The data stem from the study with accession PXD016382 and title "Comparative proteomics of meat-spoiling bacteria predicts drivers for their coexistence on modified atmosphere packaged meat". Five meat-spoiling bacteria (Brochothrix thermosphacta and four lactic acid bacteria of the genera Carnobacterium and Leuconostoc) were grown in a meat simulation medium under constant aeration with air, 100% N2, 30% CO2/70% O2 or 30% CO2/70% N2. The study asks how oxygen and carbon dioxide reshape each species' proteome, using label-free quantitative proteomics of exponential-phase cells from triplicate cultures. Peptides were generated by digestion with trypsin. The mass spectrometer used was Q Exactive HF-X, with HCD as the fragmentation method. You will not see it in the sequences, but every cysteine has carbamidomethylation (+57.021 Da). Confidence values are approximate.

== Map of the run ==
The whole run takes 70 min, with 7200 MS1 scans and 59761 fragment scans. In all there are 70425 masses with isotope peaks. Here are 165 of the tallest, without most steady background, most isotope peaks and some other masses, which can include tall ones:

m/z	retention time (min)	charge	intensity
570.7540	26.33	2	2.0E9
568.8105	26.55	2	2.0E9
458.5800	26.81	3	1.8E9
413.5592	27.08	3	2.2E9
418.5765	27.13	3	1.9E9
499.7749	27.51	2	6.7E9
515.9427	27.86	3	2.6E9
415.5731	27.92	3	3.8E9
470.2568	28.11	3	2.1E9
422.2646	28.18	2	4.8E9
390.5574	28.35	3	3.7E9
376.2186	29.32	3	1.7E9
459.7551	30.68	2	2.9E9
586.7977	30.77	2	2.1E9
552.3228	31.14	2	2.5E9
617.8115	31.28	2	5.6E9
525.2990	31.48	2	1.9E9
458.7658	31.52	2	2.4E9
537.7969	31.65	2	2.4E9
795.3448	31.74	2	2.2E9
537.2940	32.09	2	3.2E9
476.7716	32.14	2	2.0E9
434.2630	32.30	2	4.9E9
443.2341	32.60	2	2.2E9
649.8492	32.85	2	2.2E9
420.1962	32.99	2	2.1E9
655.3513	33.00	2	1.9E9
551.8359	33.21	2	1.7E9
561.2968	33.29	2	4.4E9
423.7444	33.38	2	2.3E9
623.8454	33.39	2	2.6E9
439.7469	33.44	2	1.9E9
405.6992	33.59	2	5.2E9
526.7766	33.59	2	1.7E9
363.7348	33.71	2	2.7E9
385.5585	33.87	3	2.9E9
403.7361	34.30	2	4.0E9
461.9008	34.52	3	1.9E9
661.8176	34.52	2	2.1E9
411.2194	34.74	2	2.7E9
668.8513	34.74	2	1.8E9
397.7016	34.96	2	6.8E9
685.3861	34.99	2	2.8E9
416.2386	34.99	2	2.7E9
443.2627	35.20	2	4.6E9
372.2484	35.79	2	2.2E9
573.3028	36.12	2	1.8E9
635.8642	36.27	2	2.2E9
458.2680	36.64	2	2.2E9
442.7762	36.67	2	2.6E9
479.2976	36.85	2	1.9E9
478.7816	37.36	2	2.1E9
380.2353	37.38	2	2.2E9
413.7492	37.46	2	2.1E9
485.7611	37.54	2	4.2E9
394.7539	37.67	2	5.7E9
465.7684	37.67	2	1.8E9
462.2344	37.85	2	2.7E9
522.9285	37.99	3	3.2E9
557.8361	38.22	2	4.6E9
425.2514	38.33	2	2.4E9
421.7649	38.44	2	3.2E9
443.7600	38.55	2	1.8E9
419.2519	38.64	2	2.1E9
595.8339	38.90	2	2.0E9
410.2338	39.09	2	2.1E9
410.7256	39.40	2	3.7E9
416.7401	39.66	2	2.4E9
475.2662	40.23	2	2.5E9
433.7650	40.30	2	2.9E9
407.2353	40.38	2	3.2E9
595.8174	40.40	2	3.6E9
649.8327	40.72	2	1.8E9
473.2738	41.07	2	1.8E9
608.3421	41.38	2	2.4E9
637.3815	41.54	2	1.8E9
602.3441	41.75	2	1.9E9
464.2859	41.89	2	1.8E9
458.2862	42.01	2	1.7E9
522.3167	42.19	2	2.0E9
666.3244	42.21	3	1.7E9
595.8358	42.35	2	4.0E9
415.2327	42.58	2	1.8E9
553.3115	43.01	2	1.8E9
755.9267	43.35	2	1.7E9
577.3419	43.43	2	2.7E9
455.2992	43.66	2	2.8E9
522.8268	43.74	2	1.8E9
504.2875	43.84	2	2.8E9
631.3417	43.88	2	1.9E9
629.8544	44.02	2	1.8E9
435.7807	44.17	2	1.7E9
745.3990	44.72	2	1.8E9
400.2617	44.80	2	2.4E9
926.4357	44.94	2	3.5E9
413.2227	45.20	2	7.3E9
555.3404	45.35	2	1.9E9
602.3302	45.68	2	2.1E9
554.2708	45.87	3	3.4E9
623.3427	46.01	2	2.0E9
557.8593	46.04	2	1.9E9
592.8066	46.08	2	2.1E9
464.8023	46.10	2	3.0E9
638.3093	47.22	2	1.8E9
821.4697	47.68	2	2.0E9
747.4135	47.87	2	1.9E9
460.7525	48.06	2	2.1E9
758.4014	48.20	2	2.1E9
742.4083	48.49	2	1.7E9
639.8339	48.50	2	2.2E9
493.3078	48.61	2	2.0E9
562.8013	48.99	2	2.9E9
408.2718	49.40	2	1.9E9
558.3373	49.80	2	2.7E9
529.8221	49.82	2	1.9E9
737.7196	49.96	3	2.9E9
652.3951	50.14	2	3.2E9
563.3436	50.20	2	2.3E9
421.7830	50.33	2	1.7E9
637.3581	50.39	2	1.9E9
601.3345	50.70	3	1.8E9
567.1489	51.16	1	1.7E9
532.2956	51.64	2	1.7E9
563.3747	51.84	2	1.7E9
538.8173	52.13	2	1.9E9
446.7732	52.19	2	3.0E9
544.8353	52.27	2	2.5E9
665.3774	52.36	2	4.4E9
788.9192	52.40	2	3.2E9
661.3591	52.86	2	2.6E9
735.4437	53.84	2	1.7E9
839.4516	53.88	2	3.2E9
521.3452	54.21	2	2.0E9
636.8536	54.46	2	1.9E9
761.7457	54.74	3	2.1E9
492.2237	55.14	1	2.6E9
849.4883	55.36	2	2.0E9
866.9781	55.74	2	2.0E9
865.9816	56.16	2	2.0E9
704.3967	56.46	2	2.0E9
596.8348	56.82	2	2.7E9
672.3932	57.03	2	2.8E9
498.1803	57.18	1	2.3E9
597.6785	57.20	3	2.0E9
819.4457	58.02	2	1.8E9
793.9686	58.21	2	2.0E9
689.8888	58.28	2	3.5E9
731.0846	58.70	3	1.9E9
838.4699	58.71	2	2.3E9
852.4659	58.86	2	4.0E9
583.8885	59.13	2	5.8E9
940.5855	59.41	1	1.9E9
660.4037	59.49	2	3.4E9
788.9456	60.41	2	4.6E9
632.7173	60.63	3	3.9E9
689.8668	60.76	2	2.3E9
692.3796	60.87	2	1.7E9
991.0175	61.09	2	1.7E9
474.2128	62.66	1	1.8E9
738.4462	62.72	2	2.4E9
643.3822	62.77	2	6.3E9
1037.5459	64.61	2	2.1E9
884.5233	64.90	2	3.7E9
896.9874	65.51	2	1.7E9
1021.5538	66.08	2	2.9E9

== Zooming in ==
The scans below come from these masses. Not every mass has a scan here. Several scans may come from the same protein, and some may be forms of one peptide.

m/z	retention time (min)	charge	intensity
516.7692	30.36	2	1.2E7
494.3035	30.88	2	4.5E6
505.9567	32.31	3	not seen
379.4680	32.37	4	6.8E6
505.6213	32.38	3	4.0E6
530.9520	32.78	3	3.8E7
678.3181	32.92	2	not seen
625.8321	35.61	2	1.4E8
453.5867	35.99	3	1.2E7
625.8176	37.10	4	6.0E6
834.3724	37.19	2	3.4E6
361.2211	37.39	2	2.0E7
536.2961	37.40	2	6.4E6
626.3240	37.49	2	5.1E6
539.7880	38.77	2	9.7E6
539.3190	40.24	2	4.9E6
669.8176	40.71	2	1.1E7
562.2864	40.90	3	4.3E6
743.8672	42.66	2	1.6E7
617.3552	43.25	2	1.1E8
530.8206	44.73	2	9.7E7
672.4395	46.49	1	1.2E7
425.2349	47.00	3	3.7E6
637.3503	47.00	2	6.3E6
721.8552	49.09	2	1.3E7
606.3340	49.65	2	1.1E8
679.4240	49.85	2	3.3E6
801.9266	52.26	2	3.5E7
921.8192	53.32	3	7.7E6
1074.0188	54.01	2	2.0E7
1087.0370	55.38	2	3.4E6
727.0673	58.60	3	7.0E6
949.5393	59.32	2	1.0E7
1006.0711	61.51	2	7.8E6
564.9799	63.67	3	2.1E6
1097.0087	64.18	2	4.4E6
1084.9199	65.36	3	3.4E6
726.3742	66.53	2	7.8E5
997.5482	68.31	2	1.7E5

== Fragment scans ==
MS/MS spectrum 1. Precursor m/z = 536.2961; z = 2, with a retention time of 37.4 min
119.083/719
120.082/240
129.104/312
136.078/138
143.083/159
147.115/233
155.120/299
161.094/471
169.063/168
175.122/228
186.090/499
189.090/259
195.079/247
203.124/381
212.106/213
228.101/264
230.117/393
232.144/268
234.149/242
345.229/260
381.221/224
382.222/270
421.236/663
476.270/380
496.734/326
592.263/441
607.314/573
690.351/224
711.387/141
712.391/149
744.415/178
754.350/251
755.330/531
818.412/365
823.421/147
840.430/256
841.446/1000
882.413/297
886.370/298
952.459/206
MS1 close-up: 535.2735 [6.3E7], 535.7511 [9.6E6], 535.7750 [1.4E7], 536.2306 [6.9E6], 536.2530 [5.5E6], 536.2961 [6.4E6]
What each peak is: y1+ (175.122), a2+ (203.124), y7++ (421.236), y6+ (744.415), y7+ (841.446)
Best match: VMPNDVIQR (confidence 90%)
From: Chromosome partition protein Smc (smc, A0A1D2JXC4)

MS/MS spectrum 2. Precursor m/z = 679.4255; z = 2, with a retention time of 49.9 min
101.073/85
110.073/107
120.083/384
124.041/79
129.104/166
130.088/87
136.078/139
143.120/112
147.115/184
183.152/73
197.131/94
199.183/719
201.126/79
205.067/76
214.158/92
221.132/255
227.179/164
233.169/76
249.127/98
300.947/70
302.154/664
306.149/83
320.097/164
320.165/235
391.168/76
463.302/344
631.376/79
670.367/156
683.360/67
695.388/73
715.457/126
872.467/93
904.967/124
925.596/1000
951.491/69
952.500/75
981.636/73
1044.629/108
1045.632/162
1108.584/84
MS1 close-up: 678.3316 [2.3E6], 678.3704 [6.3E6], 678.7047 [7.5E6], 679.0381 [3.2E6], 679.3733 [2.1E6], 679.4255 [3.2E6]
What each peak is: immonium F (120.083), b3-H2O+ (302.154), b3+ (320.165), y8++ (463.302), y6+ (715.457), y8+ (925.596)
Best match: ATFLPITTIKPR (confidence 90%)
From: Chromosome partition protein Smc (smc, A0A1D2JXC4)

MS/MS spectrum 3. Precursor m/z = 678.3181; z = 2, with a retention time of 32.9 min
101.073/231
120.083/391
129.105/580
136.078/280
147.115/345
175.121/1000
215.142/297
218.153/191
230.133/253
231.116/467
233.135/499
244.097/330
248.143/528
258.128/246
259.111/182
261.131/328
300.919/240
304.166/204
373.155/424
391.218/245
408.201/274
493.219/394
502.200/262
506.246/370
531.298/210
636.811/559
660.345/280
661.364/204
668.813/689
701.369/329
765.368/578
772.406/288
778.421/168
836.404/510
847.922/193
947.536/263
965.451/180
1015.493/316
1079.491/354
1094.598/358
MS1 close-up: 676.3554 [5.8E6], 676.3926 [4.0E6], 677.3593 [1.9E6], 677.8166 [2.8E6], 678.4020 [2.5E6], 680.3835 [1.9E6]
What each peak is: a1+ (101.073), immonium F (120.083), y1+ (175.121), internal-NE (244.097), a2+ (248.143), b2-H2O+ (258.128), b2-NH3+ (259.111), y2+ (304.166), b3-NH3+ (373.155), b4-NH3+ (502.200), y4+ (531.298), precursor-H2O++ (668.813), y6-CH4SO+ (701.369), y6+ (765.368), y7-CH4SO+ (772.406), y7+ (836.404), y8+ (965.451), y9-CH4SO+ (1015.493), y9+ (1079.491)
Best match: QFNEASM(ox)NLER selected as M+1 (confidence 99%)
From: Chromosome partition protein Smc (smc, A0A1D2JXC4)

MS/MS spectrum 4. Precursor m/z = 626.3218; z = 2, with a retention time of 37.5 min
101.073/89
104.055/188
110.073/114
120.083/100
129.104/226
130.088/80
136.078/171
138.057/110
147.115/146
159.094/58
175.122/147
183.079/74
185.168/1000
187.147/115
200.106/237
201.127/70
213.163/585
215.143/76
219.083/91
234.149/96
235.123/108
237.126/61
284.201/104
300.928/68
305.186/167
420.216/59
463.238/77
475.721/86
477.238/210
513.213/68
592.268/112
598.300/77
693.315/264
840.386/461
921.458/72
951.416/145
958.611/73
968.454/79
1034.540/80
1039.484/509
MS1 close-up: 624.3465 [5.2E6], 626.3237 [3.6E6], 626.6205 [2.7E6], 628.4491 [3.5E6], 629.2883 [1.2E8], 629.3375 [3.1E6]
What each peak is: immonium Q (101.073), immonium F (120.083), y1-H2O+ (129.104), y1-NH3+ (130.088), y1+ (147.115), a2+ (185.168), internal-AQ (200.106), b2+ (213.163), y2+ (234.149), b3+ (284.201), y3+ (305.186), y4+ (420.216), y9-H2O++ (475.721), y5+ (477.238), y6+ (592.268), y7+ (693.315), y8+ (840.386), y9-NH3+ (951.416), y9+ (968.454), y10+ (1039.484)
Best match: VIAQFTDGN(deam)ASK (confidence 99%)
From: Heme-degrading monooxygenase IsdG (BTBSAS_40094, A0A1D2LU95)

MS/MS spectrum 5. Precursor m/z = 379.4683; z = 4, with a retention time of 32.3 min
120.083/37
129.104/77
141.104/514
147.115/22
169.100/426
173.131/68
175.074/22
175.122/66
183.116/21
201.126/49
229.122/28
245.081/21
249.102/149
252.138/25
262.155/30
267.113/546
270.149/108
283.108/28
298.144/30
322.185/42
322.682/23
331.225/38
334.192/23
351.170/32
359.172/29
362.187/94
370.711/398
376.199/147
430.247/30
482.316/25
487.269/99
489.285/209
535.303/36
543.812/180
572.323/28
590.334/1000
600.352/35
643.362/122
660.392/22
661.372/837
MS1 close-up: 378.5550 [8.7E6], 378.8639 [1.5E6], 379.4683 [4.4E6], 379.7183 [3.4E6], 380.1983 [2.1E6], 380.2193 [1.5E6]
What each peak is: y1+ (175.122), a2+ (201.126), b2+ (229.122), b3-H2O+ (298.144), y5++ (322.682), y2+ (331.225), y7++ (430.247), y8++ (487.269), b10++ (535.303), y9++ (543.812), y10++ (600.352)
Best match: IDSILNSKPTDRR (confidence 90%)
From: Chromosome partition protein Smc (smc, A0A1D2JXC4)

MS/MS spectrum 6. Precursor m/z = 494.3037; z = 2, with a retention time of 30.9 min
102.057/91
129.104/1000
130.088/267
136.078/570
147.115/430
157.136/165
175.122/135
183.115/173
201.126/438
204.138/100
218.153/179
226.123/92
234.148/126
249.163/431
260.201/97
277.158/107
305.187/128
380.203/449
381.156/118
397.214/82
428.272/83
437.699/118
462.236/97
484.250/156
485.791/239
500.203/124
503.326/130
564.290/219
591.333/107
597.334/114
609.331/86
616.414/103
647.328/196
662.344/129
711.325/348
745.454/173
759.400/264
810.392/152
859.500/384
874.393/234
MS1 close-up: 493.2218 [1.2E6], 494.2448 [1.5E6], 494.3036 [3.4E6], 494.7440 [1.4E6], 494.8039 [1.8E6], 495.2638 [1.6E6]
What each peak is: immonium E (102.057), y1-H2O+ (129.104), y1-NH3+ (130.088), y1+ (147.115), y2-NH3+ (201.126), y2+ (218.153), b2-NH3+ (226.123), precursor-NH3++ (485.791), y5+ (503.326), y6+ (616.414), y7+ (745.454), y8+ (859.500)
Best match: KNEIATLAK (confidence 99%)
From: Chromosome partition protein Smc (smc, A0A1D2JXC4)

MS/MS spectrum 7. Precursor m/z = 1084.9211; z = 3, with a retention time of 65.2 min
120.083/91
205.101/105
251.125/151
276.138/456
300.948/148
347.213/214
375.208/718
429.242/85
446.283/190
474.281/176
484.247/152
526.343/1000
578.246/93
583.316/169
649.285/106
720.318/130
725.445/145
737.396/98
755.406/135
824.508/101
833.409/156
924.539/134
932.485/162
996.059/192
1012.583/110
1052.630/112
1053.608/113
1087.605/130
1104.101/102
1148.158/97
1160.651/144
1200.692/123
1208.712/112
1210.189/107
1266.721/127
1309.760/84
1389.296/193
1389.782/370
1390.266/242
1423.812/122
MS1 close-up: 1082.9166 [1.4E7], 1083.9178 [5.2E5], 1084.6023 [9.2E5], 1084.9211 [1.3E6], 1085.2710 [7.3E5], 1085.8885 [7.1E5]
What each peak is: immonium F (120.083), a2+ (251.125), internal-VLTD (429.242), y5+ (526.343), b6+ (578.246), b7+ (649.285), b8+ (720.318), y7+ (725.445), y8+ (824.508), b9+ (833.409), b10+ (932.485), y19++ (996.059), y10+ (1052.630), y21++ (1104.101), y22++ (1160.651), y12+ (1208.712), y23++ (1210.189), y24++ (1266.721), y13+ (1309.760), y14+ (1423.812)
Best match: MFGGGQAALVLTDPEDLLNTGVDIVAQPPGKK selected as M+1 (confidence 90%)
From: Chromosome partition protein Smc (smc, A0A1D2JXC4)

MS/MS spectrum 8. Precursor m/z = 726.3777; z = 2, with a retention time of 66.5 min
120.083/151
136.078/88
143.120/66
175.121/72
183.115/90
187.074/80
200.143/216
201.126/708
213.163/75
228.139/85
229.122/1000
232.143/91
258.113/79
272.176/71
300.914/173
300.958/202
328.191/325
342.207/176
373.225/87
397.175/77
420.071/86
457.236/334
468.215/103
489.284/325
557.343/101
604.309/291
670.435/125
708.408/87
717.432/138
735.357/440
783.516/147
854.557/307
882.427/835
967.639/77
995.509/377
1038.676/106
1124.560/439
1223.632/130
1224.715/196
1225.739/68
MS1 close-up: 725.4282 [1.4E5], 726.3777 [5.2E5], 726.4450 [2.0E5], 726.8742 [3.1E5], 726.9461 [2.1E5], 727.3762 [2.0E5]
What each peak is: immonium F (120.083), y1+ (175.121), a2+ (201.126), internal-IV (213.163), internal-GLG (228.139), b2+ (229.122), y2+ (232.143), b3+ (328.191), internal-IVE (342.207), b4+ (457.236), y5+ (489.284), y6+ (604.309), y7+ (735.357), y8+ (882.427), y9+ (995.509), y10+ (1124.560), y11+ (1223.632)
Best match: DIVELFMDSGLGR (confidence 99%)
From: Chromosome partition protein Smc (smc, A0A1D2JXC4)

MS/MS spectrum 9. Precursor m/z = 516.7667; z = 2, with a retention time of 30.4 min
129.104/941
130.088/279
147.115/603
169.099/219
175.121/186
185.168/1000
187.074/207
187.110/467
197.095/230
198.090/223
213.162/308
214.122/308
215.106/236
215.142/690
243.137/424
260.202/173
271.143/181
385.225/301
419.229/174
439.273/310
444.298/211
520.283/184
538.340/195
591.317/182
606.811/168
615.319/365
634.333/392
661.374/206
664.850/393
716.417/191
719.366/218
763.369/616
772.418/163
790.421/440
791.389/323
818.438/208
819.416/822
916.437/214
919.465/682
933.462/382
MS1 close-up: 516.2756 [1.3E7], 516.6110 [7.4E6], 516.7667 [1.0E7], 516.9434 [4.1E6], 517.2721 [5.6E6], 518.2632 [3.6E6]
What each peak is: y1-H2O+ (129.104), y1-NH3+ (130.088), y1+ (147.115), b2-NH3+ (197.095), b2+ (214.122), y2+ (260.202), b3+ (271.143), y5+ (634.333), y7+ (819.416), y8-NH3+ (916.437), y8+ (933.462)
Best match: VNGQCDVLK (confidence 99%)
From: Chromosome partition protein Smc (smc, A0A1D2JXC4)

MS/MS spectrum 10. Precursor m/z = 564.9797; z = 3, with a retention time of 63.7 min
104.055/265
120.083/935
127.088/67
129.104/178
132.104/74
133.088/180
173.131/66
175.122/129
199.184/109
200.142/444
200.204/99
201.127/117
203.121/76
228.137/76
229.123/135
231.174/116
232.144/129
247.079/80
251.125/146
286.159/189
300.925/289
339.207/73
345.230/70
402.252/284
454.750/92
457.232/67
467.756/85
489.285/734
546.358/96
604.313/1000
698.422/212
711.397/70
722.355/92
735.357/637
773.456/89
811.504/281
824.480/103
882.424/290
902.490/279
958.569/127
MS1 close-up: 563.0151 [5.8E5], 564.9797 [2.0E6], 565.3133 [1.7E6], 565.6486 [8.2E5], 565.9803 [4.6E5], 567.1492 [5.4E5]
Relative to scan 8, the neutral mass is about 241.18 Da heavier. Shared peaks include that scan's y1+, y2+, y5+, y6+, y7+ and y8+. Moved by the same mass: that scan's b4+ to 698.422 (b6+ here).
What each peak is: immonium M (104.055), immonium F (120.083), y1+ (175.122), internal-DI-CO (201.127), internal-GLG (228.137), internal-DI (229.123), y2+ (232.144), internal-MD (247.079), b3-H2O+ (339.207), y3+ (345.230), y4+ (402.252), internal-DIVE (457.232), y5+ (489.285), y6+ (604.313), b6+ (698.422), y7+ (735.357), b7+ (811.504), y8+ (882.424), b8+ (958.569)
Best match: LKDIVELFMDSGLGR (confidence 99%)
From: Chromosome partition protein Smc (smc, A0A1D2JXC4)

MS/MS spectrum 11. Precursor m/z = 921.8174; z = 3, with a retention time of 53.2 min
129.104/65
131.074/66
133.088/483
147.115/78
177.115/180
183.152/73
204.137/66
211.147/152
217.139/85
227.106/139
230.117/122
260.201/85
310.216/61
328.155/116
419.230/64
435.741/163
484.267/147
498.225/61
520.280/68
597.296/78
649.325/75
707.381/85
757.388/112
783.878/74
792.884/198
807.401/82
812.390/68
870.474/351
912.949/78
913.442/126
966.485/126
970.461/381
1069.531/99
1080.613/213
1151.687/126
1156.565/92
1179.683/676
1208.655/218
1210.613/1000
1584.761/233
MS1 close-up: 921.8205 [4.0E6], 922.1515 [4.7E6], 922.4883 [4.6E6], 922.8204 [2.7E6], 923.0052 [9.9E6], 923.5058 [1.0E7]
What each peak is: y1-H2O+ (129.104), y1+ (147.115), internal-LP-CO (183.152), y2+ (204.137), internal-LP (211.147), internal-PE (227.106), internal-PLV (310.216), internal-PET (328.155), y4+ (419.230), b8++ (435.741), b9++ (484.267), y5+ (520.280), y6+ (649.325), b7+ (757.388), y15-H2O++ (783.878), y15++ (792.884), y7+ (812.390), b8+ (870.474), y8+ (913.442), y9+ (970.461), y10+ (1069.531), b10+ (1080.613), a11+ (1151.687), y11+ (1156.565), b11+ (1179.683), y15+ (1584.761)
Best match: RGAINMNLPLVPETTSVGTYETSQGK (confidence 99%)
From: DUF1934 domain-containing protein (CNY62_06810, A0A291KFY6)

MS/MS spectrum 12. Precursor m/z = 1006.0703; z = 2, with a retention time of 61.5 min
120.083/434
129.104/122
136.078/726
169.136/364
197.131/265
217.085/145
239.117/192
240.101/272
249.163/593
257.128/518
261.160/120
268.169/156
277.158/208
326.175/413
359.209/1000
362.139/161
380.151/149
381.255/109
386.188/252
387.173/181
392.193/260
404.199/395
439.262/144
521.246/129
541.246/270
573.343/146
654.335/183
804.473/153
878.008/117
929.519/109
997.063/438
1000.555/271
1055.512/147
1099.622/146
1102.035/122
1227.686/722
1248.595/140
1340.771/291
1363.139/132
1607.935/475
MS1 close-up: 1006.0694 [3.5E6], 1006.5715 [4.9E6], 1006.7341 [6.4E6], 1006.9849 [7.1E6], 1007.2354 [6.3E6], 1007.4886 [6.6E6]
What each peak is: immonium F (120.083), b2-H2O+ (239.117), b2-NH3+ (240.101), b2+ (257.128), internal-PGL (268.169), y3+ (359.209), internal-PGLI (381.255), b3-H2O+ (386.188), b3-NH3+ (387.173), b3+ (404.199), b5-NH3+ (541.246), y5+ (573.343), b6-NH3+ (654.335), y16++ (804.473), y17++ (878.008), y8+ (929.519), precursor-H2O++ (997.063), y9+ (1000.555), y10+ (1099.622), y12+ (1227.686), y13+ (1340.771), y16+ (1607.935)
Best match: QQFPGLIGAVAEQVTIPSR (confidence 99%)
From: Chromosome partition protein Smc (smc, A0A1D2JXC4)

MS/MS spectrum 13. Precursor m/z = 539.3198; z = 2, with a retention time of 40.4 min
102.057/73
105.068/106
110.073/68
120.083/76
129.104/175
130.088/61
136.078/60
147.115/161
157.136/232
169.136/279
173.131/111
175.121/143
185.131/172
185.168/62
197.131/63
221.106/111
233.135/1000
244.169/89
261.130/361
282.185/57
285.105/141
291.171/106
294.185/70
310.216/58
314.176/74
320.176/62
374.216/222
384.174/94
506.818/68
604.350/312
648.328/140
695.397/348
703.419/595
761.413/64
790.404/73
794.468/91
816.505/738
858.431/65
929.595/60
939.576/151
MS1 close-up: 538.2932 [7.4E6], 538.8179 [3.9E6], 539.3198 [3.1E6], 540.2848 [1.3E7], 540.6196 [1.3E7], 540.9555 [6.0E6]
What each peak is: y1+ (175.121), b2-CH4SO+ (197.131), a2+ (233.135), b2+ (261.130), b3-CH4SO+ (310.216), b3+ (374.216), precursor-CH4SO++ (506.818), y5+ (604.350), y6+ (703.419), y7+ (816.505), y8+ (929.595)
Best match: M(ox)IIVTNTIR selected as M+1 (confidence 99%)
From: Heme-degrading monooxygenase IsdG (BTBSAS_40094, A0A1D2LU95)

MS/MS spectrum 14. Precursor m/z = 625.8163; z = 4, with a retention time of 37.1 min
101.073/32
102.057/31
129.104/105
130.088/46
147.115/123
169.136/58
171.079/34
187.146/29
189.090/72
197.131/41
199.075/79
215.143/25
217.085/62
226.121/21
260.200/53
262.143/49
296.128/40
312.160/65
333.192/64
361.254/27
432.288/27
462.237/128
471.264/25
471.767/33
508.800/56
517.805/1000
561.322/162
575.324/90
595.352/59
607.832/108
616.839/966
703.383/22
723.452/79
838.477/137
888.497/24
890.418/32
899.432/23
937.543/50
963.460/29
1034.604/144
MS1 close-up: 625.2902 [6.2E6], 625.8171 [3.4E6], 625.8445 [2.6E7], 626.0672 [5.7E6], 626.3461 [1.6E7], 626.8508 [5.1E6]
What each peak is: immonium Q (101.073), immonium E (102.057), a2+ (187.146), b2-H2O+ (197.131), b2+ (215.143), y3+ (333.192), y4+ (462.237), y5+ (575.324), y6+ (703.383), b16++ (899.432), b17++ (963.460)
Best match: LTFIHTQQTEHASSSEQLEASR (confidence 60%)
From: Chromosome partition protein Smc (smc, A0A1D2JXC4), if the peptide is right
Probably co-isolated: ESPVDKYATLK [z=2] - y1+ (147.115), b2+ (217.085), y2+ (260.200), y4+ (432.288), y5+ (595.352), y6+ (723.452), y7+ (838.477), y8+ (937.543), y9+ (1034.604)

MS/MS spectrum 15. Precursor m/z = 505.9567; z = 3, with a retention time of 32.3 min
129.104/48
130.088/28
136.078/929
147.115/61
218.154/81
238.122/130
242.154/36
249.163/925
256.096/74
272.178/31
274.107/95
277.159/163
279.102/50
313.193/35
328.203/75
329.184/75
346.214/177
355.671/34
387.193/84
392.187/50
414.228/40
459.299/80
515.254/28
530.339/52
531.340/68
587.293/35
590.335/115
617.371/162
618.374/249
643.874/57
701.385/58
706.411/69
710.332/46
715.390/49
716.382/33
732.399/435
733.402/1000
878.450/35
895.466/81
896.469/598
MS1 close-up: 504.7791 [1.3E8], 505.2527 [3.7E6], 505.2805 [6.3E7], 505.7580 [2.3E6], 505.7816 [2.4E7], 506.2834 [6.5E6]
What each peak is: y11++ (643.874), y12++ (701.385)
Best match: IDSILNSKPTDRR selected as M+1 (confidence 50%)
From: Chromosome partition protein Smc (smc, A0A1D2JXC4), if the peptide is right

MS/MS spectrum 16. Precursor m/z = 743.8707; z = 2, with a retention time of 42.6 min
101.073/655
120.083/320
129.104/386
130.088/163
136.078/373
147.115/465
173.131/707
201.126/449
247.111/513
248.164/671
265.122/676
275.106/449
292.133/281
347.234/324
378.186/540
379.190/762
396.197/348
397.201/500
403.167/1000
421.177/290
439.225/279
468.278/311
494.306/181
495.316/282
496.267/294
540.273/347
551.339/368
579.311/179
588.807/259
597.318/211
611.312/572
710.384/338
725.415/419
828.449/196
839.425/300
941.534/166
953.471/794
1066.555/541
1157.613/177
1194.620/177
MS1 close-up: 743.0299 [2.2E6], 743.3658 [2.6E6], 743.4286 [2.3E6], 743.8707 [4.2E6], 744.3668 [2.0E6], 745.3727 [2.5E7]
What each peak is: immonium Q (101.073), y1-H2O+ (129.104), y1-NH3+ (130.088), immonium Y (136.078), y1+ (147.115), a2+ (265.122), b2-H2O+ (275.106), internal-YQ (292.133), b3-H2O+ (403.167), b3+ (421.177), y3+ (439.225), y4+ (540.273), y10-H2O++ (588.807), y5+ (611.312), y6+ (710.384), y7+ (839.425), y8+ (953.471), y9+ (1066.555), y10+ (1194.620)
Best match: EYQLNEVATYEK (confidence 99%)
From: Chromosome partition protein Smc (smc, A0A1D2JXC4)

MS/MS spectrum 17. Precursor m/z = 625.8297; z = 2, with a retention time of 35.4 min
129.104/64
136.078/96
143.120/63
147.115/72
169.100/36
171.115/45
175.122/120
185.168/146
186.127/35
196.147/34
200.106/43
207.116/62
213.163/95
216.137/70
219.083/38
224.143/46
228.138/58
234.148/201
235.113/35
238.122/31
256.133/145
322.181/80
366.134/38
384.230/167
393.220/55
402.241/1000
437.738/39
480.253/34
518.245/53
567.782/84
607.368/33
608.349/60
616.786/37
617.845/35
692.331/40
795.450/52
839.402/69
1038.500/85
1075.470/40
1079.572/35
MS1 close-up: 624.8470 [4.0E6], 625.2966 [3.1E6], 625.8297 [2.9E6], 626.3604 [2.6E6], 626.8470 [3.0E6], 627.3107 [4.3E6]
Relative to scan 4, this peptide measures about 0.98 Da lighter. Recurring here: that scan's b2+, y1+ and y2+. Moved by the same mass: that scan's y7+ to 692.331, y8+ to 839.402, y10+ to 1038.500.
What each peak is: y1-H2O+ (129.104), y1+ (147.115), a2+ (185.168), b2+ (213.163), y2-H2O+ (216.137), y2+ (234.148), y11-NH3++ (567.782), y7+ (692.331), y8+ (839.402), y10+ (1038.500)
Best match: VIAQFTDGNASK (confidence 90%)
From: Heme-degrading monooxygenase IsdG (BTBSAS_40094, A0A1D2LU95)

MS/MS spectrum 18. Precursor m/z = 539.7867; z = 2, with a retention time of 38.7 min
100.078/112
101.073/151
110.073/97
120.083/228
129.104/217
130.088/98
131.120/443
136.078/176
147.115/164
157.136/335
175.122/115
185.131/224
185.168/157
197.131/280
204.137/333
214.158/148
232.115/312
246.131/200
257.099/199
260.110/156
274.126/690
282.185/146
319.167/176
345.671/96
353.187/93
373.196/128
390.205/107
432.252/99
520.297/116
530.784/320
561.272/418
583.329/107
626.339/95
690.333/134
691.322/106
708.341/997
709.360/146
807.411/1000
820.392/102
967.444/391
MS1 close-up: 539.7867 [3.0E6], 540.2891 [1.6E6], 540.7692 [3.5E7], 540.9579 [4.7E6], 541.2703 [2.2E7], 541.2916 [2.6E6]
What each peak is: a1+ (101.073), y1-H2O+ (129.104), y1-NH3+ (130.088), immonium Y (136.078), y1+ (147.115), y2+ (204.137), a2+ (214.158), y3+ (319.167), b3-NH3+ (353.187), y4+ (432.252), precursor-H2O++ (530.784), y6+ (709.360), y7-NH3+ (820.392)
Best match: QLQNYLDGK (confidence 99%)
From: Chromosome partition protein Smc (smc, A0A1D2JXC4)

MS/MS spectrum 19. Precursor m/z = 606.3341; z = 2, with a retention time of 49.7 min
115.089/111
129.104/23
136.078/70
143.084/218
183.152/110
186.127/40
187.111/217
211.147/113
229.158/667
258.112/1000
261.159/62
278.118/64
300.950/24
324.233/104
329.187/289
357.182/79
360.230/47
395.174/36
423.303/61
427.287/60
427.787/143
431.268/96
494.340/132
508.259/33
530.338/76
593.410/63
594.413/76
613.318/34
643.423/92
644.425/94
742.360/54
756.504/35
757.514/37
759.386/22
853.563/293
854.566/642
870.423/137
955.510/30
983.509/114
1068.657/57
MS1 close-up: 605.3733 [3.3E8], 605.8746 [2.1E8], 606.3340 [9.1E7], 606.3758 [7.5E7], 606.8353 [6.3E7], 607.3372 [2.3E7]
What each peak is: immonium Y (136.078), y2-H2O+ (211.147), y2+ (229.158), b2+ (278.118), y3-H2O+ (324.233), internal-HEQ (395.174), internal-HEQL (508.259), b5+ (613.318), b6+ (742.360), b7+ (870.423), a8+ (955.510), b8+ (983.509)
Best match: YNVVHEQLPL (confidence 99%)
From: Heme-degrading monooxygenase IsdG (BTBSAS_40094, A0A1D2LU95)
Probably co-isolated: AADVPIIVAVNK [z=2] - b2+ (143.084), b3+ (258.112), y2+ (261.159), b4+ (357.182), y3+ (360.230), y4+ (431.268), y5+ (530.338), y6+ (643.423), y7+ (756.504), y8+ (853.563)

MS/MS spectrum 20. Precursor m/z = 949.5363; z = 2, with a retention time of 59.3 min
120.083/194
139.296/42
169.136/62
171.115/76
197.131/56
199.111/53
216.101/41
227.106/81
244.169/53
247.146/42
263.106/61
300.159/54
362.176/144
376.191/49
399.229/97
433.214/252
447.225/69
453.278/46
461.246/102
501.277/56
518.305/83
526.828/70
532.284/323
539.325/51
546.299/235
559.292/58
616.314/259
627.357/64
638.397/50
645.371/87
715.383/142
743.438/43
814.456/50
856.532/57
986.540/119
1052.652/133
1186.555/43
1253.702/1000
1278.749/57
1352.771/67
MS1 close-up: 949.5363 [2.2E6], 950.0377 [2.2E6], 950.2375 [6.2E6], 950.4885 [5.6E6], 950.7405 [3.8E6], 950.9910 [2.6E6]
What each peak is: immonium F (120.083), internal-VP-CO (169.136), b2+ (171.115), internal-VP (197.131), internal-FV (247.146), internal-DF (263.106), internal-AID (300.159), internal-DFV (362.176), internal-IDF (376.191), b4+ (399.229), a5+ (518.305), internal-PGITAV (539.325), b5+ (546.299), y6+ (559.292), y7+ (616.314), y14++ (627.357), b6+ (645.371), y8+ (715.383), y9+ (814.456), y11+ (986.540), y14+ (1253.702), y15+ (1352.771)
Best match: VAIDFVPGITAVVGPNGSGK (confidence 90%)
From: Chromosome partition protein Smc (smc, A0A1D2JXC4)

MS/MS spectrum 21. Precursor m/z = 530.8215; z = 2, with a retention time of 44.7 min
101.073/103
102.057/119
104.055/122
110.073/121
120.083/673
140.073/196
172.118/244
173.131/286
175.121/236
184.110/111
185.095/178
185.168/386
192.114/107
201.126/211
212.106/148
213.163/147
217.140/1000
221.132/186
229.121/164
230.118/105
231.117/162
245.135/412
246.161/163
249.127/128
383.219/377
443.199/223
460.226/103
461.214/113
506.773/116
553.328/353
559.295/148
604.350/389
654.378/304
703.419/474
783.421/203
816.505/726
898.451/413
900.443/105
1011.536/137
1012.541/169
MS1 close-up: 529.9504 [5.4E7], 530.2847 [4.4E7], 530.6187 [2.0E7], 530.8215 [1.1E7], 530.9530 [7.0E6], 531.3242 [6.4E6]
What each peak is: immonium M (104.055), y1+ (175.121), a2+ (217.140), b2+ (245.135), y5+ (604.350), b6-H2O+ (654.378), y6+ (703.419), y7+ (816.505)
Best match: MIIVTNTIR (confidence 99%)
From: Heme-degrading monooxygenase IsdG (BTBSAS_40094, A0A1D2LU95)

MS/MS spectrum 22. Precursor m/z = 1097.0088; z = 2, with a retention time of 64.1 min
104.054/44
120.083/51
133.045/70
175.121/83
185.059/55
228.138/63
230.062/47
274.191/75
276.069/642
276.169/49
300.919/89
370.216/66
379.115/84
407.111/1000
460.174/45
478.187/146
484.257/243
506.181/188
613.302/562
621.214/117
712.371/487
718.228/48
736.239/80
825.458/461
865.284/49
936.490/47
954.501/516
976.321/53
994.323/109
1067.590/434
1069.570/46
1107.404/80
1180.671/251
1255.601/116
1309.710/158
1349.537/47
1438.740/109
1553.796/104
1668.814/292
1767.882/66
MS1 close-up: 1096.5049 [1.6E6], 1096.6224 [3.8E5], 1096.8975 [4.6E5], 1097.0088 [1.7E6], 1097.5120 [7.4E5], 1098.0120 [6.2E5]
What each peak is: immonium F (120.083), y1+ (175.121), y2+ (276.169), b4+ (506.181), b5+ (621.214), y11+ (1255.601)
Best match: FDNEDGFLPDDHTEVSVTR (confidence 60%)
From: Chromosome partition protein Smc (smc, A0A1D2JXC4), if the peptide is right

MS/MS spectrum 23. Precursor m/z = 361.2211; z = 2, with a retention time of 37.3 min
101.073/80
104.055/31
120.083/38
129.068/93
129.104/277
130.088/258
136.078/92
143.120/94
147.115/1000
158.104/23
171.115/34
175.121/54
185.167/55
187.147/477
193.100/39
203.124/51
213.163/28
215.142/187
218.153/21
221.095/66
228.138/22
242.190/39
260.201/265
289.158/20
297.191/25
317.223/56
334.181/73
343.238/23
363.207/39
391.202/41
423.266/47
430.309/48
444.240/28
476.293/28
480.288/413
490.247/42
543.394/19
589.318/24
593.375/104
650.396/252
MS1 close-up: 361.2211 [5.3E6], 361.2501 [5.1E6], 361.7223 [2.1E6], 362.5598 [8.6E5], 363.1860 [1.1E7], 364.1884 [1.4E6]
What each peak is: a2+ (101.073), b2+ (129.068), y1-H2O+ (129.104), y1-NH3+ (130.088), immonium Y (136.078), internal-GI-CO (143.120), y1+ (147.115), internal-GI (171.115), internal-GY-CO (193.100), internal-GY (221.095), internal-GIG (228.138), y2-H2O+ (242.190), y2+ (260.201), y5++ (297.191), internal-IGY (334.181), internal-GIGY (391.202), y3+ (423.266), y4+ (480.288), y5+ (593.375), y6+ (650.396)
Best match: AGIGYLK (confidence 99%)
From: Chromosome partition protein Smc (smc, A0A1D2JXC4)

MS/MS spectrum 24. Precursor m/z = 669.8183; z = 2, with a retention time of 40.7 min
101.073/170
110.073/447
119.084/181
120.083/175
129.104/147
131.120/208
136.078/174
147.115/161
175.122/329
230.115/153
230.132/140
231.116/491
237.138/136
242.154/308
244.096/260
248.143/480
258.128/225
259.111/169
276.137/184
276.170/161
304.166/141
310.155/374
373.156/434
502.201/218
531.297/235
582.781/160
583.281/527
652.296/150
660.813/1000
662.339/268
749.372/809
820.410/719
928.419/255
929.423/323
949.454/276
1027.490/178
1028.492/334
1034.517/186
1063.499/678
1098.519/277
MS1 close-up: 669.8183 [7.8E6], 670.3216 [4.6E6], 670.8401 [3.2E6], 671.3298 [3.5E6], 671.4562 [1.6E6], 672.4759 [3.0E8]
What each peak is: a1+ (101.073), immonium F (120.083), y1+ (175.122), internal-NE (244.096), a2+ (248.143), b2-H2O+ (258.128), b2-NH3+ (259.111), b2+ (276.137), y2+ (304.166), b3-NH3+ (373.156), b4-NH3+ (502.201), y4+ (531.297), precursor-H2O++ (660.813), y5+ (662.339), y6+ (749.372), y7+ (820.410), y8+ (949.454), y9+ (1063.499)
Best match: QFNEASMNLER (confidence 99%)
From: Chromosome partition protein Smc (smc, A0A1D2JXC4)

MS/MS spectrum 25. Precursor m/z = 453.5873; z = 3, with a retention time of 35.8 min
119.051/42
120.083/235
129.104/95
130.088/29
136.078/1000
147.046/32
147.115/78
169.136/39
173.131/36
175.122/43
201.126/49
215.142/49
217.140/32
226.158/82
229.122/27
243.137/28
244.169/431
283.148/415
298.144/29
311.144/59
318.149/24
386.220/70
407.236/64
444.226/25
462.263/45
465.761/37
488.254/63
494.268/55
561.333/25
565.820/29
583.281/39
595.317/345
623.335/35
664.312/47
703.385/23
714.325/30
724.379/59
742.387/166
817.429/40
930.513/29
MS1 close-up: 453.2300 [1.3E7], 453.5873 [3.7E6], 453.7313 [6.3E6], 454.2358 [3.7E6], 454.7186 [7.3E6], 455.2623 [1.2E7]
Compared with scan 5, the neutral mass is about 156.10 Da lighter. The peaks in common include scan 5's b2+ and y1+. Moved by the same mass, divided by the ion's charge: scan 5's y9++ to 465.761 (y8++ here).
What each peak is: y1+ (175.122), a2+ (201.126), b2+ (229.122), b3-H2O+ (298.144), y8++ (465.761), y4+ (488.254), y10++ (565.820), y11++ (623.335), y6+ (703.385), y7+ (817.429), y8+ (930.513)
Best match: IDSILNSKPTDR (confidence 90%)
From: Chromosome partition protein Smc (smc, A0A1D2JXC4)

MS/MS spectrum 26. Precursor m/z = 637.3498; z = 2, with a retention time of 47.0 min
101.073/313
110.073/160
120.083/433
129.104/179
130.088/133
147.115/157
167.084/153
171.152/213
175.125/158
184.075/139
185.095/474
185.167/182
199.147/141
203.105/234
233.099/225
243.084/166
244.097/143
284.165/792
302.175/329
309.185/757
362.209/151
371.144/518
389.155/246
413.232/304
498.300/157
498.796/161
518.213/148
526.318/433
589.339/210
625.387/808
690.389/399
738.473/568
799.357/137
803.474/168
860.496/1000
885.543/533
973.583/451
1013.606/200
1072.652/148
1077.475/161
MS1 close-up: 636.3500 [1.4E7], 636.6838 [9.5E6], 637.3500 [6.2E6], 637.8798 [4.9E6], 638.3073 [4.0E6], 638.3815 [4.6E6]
What each peak is: immonium Q (101.073), immonium H (110.073), immonium F (120.083), a2+ (233.099), b2-H2O+ (243.084), b3-H2O+ (371.144), b3+ (389.155), y3+ (413.232), y8-H2O++ (498.300), y8-NH3++ (498.796), b4-H2O+ (518.213), y4+ (526.318), y5+ (625.387), y6+ (738.473), y7+ (885.543), y8+ (1013.606)
Best match: EMQFIVITHR (confidence 99%)
From: Chromosome partition protein Smc (smc, A0A1D2JXC4)
Probably co-isolated: TTVIGLTGGIASGK [z=2] - y1+ (147.115), b2+ (203.105), b3+ (302.175), y4+ (362.209), y7+ (589.339), y8+ (690.389), y9+ (803.474), y10+ (860.496), y11+ (973.583), y12+ (1072.652)

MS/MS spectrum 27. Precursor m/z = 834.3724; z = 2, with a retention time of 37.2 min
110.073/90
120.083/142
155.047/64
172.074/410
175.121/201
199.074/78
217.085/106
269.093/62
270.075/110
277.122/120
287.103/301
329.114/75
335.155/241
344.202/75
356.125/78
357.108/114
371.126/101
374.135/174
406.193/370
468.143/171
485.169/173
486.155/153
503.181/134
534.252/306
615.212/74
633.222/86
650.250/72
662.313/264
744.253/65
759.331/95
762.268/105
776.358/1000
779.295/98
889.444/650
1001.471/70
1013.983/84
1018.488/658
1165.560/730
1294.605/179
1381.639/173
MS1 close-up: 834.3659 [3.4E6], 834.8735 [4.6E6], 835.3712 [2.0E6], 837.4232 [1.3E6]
What each peak is: immonium F (120.083), b2-NH3+ (155.047), b2+ (172.074), y1+ (175.121), internal-SE-H2O (199.074), internal-SE (217.085), b3-H2O+ (269.093), b3-NH3+ (270.075), internal-EF (277.122), b3+ (287.103), y2+ (335.155), b4-H2O+ (356.125), b4-NH3+ (357.108), b4+ (374.135), y3+ (406.193), b5-H2O+ (485.169), b5-NH3+ (486.155), b5+ (503.181), y4+ (534.252), b6-NH3+ (633.222), b6+ (650.250), y5+ (662.313), y6-NH3+ (759.331), b7-NH3+ (762.268), y6+ (776.358), b7+ (779.295), y7+ (889.444), y8+ (1018.488), y9+ (1165.560), y10+ (1294.605), y11+ (1381.639)
Best match: NGDSEFEINQQACR (confidence 99%)
From: Chromosome partition protein Smc (smc, A0A1D2JXC4)

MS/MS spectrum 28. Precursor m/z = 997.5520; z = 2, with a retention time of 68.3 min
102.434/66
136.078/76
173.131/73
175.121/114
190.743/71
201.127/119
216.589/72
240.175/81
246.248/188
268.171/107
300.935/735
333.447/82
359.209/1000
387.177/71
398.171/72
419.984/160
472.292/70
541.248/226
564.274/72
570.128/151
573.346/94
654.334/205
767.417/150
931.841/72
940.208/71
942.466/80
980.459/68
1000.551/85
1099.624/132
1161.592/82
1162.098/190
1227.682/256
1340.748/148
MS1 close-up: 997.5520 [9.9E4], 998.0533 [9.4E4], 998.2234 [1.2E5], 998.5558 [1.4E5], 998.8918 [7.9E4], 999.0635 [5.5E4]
Relative to scan 12, this peptide measures about 17.04 Da lighter. The peaks in common include that scan's y3+, y5+, y9+, y10+ and y12+.
What each peak is: internal-VT-CO (173.131), y1+ (175.121), internal-VT (201.127), internal-PGL (268.171), y3+ (359.209), b3+ (387.177), y4+ (472.292), b5+ (541.248), y5+ (573.346), b6+ (654.334), b7+ (767.417), y9+ (1000.551), y10+ (1099.624), y12+ (1227.682)
Best match: (pyro)-QQFPGLIGAVAEQVTIPSR (confidence 99%)
From: Chromosome partition protein Smc (smc, A0A1D2JXC4)

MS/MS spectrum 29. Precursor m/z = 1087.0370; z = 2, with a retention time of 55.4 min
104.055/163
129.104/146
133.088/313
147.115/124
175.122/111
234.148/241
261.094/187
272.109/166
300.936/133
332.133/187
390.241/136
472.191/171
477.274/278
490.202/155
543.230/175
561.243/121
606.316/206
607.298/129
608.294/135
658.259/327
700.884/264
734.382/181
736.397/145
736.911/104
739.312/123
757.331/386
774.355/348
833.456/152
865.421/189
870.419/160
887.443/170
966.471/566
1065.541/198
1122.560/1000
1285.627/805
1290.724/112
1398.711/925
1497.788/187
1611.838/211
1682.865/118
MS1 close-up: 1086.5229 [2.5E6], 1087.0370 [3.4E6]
What each peak is: immonium M (104.055), y1-H2O+ (129.104), y1+ (147.115), y2+ (234.148), internal-ME (261.094), b3-H2O+ (272.109), internal-MEA (332.133), y4+ (390.241), b5-H2O+ (472.191), y5+ (477.274), b5+ (490.202), b6-H2O+ (543.230), b6+ (561.243), y6+ (606.316), b7-NH3+ (658.259), y7+ (734.382), b8-NH3+ (757.331), b8+ (774.355), y8+ (865.421), b9-NH3+ (870.419), b9+ (887.443), y9+ (966.471), y10+ (1065.541), y11+ (1122.560), y12+ (1285.627), y13+ (1398.711), y14+ (1497.788), y15+ (1611.838), y16+ (1682.865)
Best match: GTMEAANVLYGVTMQESGVSK selected as M+1 (confidence 99%)
From: Chromosome partition protein Smc (smc, A0A1D2JXC4)

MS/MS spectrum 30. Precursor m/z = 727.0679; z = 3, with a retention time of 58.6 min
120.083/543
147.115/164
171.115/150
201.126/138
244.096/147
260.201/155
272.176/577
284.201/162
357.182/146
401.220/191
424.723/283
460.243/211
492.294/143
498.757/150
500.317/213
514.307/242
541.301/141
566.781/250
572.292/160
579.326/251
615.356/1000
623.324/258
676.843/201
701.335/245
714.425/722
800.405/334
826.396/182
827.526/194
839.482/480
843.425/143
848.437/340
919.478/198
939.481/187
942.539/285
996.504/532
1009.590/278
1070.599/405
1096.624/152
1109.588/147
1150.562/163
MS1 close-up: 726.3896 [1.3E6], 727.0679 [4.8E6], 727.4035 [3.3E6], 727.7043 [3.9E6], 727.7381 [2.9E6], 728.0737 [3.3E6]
What each peak is: immonium F (120.083), internal-LG (171.115), internal-VT (201.126), internal-GAD (244.096), y2+ (272.176), internal-LGI (284.201), internal-IGAD (357.182), y3+ (401.220), b9++ (498.757), y4+ (514.307), y5+ (615.356), b13++ (676.843), y6+ (714.425), b7+ (826.396), b8+ (939.481), y8+ (942.539), b9+ (996.504), y10+ (1070.599), b10+ (1109.588)
Best match: LQQHDGFLGIGADLVTIEPR (confidence 99%)
From: Chromosome partition protein Smc (smc, A0A1D2JXC4)

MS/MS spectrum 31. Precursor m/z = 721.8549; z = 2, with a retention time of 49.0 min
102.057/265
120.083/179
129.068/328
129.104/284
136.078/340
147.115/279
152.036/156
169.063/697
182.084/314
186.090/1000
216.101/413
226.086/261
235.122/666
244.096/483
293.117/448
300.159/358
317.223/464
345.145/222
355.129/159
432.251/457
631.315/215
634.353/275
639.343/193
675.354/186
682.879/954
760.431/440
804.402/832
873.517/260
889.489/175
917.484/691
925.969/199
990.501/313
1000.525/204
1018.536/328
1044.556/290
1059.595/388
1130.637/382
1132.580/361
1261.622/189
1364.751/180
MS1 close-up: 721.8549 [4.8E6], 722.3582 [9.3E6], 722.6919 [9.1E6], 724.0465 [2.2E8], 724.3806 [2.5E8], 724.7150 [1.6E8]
What each peak is: immonium E (102.057), immonium F (120.083), immonium Y (136.078), y1+ (182.084), y2-H2O+ (293.117), internal-TNE (345.145), b10++ (631.315), b5+ (675.354), b6+ (804.402), a7+ (889.489), b7+ (917.484), b8-H2O+ (1000.525), b8+ (1018.536), b9+ (1132.580), b10+ (1261.622)
Best match: FRIEEEITNEY (confidence 99%)
From: DUF1934 domain-containing protein (CNY62_06810, A0A291KFY6)

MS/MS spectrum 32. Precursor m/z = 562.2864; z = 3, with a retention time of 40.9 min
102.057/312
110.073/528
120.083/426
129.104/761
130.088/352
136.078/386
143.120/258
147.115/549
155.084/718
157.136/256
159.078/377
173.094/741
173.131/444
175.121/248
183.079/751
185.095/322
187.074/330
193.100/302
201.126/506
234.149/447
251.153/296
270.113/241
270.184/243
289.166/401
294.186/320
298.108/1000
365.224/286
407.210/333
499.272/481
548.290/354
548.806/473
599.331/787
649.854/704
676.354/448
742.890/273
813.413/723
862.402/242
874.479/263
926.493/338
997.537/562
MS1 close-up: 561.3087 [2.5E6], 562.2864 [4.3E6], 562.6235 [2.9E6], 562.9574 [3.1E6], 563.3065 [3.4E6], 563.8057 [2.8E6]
What each peak is: a1+ (102.057), immonium H (110.073), y1-H2O+ (129.104), y1-NH3+ (130.088), y1+ (147.115), internal-AD-CO (159.078), a2+ (173.094), internal-TV-CO (173.131), b2-H2O+ (183.079), internal-AD (187.074), internal-TV (201.126), y2+ (234.149), internal-LH (251.153), b3-H2O+ (298.108), y6++ (407.210), y8++ (499.272), y4+ (548.290), y9++ (548.806), y10++ (599.331), y11++ (649.854), y5+ (676.354), y13++ (742.890), y6+ (813.413), y7+ (926.493), y8+ (997.537)
Best match: EADATTVALHQWQSK (confidence 90%)
From: Chromosome partition protein Smc (smc, A0A1D2JXC4)

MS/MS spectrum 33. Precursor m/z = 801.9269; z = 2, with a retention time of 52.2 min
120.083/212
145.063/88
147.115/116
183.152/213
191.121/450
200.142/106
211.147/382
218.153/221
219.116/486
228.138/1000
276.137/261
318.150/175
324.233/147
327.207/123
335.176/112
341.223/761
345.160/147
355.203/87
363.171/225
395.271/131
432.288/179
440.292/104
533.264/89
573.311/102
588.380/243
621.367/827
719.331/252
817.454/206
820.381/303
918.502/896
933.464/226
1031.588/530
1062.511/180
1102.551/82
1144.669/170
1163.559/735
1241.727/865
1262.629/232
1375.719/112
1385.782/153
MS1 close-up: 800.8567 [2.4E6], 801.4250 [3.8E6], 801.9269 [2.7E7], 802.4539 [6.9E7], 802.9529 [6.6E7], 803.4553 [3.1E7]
What each peak is: y1+ (147.115), a2+ (200.142), b2+ (228.138), internal-NLV (327.207), b3+ (341.223), b4+ (440.292), y4+ (533.264), y6+ (719.331), y7+ (820.381), y8+ (933.464), y9+ (1062.511), y10+ (1163.559), y11+ (1262.629), y12+ (1375.719)
Best match: INLVTEITGEQEEK (confidence 99%)
From: DUF1934 domain-containing protein (CNY62_06810, A0A291KFY6)

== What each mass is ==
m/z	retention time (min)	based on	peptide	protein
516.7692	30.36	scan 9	VNGQCDVLK	smc
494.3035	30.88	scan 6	KNEIATLAK	smc
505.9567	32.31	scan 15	IDSILNSKPTDRR selected as M+1 (uncertain)	smc, if the peptide is right
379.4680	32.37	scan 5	IDSILNSKPTDRR	smc
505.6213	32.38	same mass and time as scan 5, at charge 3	IDSILNSKPTDRR	smc
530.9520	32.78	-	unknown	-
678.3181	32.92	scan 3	QFNEASM(ox)NLER selected as M+1	smc
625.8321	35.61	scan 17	VIAQFTDGNASK	Heme-degrading monooxygenase IsdG (A0A1D2LU95)
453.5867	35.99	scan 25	IDSILNSKPTDR	smc
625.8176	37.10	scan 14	LTFIHTQQTEHASSSEQLEASR (uncertain)	smc, if the peptide is right
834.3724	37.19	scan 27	NGDSEFEINQQACR	smc
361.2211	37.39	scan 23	AGIGYLK	smc
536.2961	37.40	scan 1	VMPNDVIQR	smc
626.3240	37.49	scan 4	VIAQFTDGN(deam)ASK	Heme-degrading monooxygenase IsdG (A0A1D2LU95)
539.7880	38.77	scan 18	QLQNYLDGK	smc
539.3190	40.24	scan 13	M(ox)IIVTNTIR selected as M+1	Heme-degrading monooxygenase IsdG (A0A1D2LU95)
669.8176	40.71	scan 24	QFNEASMNLER	smc
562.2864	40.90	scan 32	EADATTVALHQWQSK	smc
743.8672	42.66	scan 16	EYQLNEVATYEK	smc
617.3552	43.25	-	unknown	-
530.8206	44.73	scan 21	MIIVTNTIR	Heme-degrading monooxygenase IsdG (A0A1D2LU95)
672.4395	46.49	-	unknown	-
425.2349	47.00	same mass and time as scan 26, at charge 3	EMQFIVITHR	smc
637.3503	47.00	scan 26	EMQFIVITHR	smc
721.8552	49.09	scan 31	FRIEEEITNEY	DUF1934 domain-containing protein (A0A291KFY6)
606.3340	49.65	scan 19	YNVVHEQLPL	Heme-degrading monooxygenase IsdG (A0A1D2LU95)
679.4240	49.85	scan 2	ATFLPITTIKPR	smc
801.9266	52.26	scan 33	INLVTEITGEQEEK	DUF1934 domain-containing protein (A0A291KFY6)
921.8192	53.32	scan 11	RGAINMNLPLVPETTSVGTYETSQGK	DUF1934 domain-containing protein (A0A291KFY6)
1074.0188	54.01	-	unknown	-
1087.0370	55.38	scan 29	GTMEAANVLYGVTMQESGVSK selected as M+1	smc
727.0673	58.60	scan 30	LQQHDGFLGIGADLVTIEPR	smc
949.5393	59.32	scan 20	VAIDFVPGITAVVGPNGSGK	smc
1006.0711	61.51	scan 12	QQFPGLIGAVAEQVTIPSR	smc
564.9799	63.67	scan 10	LKDIVELFMDSGLGR	smc
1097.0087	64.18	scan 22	FDNEDGFLPDDHTEVSVTR (uncertain)	smc, if the peptide is right
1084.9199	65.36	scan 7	MFGGGQAALVLTDPEDLLNTGVDIVAQPPGKK selected as M+1	smc
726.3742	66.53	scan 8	DIVELFMDSGLGR	smc
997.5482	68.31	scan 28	(pyro)-QQFPGLIGAVAEQVTIPSR	smc

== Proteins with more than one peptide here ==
- Scans 1, 2, 3, 5, 6, 7, 8, 9, 10, 12, 16, 18, 20, 23, 24, 25, 26, 27, 28, 29, 30 and 32: 20 peptides of Chromosome partition protein Smc (smc, A0A1D2JXC4). These scans cover residues 18-37, 107-135, 146-158, 240-254, 300-308, 362-370, 515-533, 559-565, 572-612, 676-684, 911-933, 1051-1082, 1141-1150 and 1152-1172 of its 1187 residues. Scans 14, 15 and 22 may belong here too.
- Scans 4, 13, 17, 19 and 21: 3 peptides of Heme-degrading monooxygenase IsdG (BTBSAS_40094, A0A1D2LU95). These scans cover residues 1-9, 18-29 and 103-112 of its 112 residues.
- Scans 11, 31 and 33: 3 peptides of DUF1934 domain-containing protein (CNY62_06810, A0A291KFY6). These scans cover residues 44-57, 102-127 and 171-181 of its 181 residues.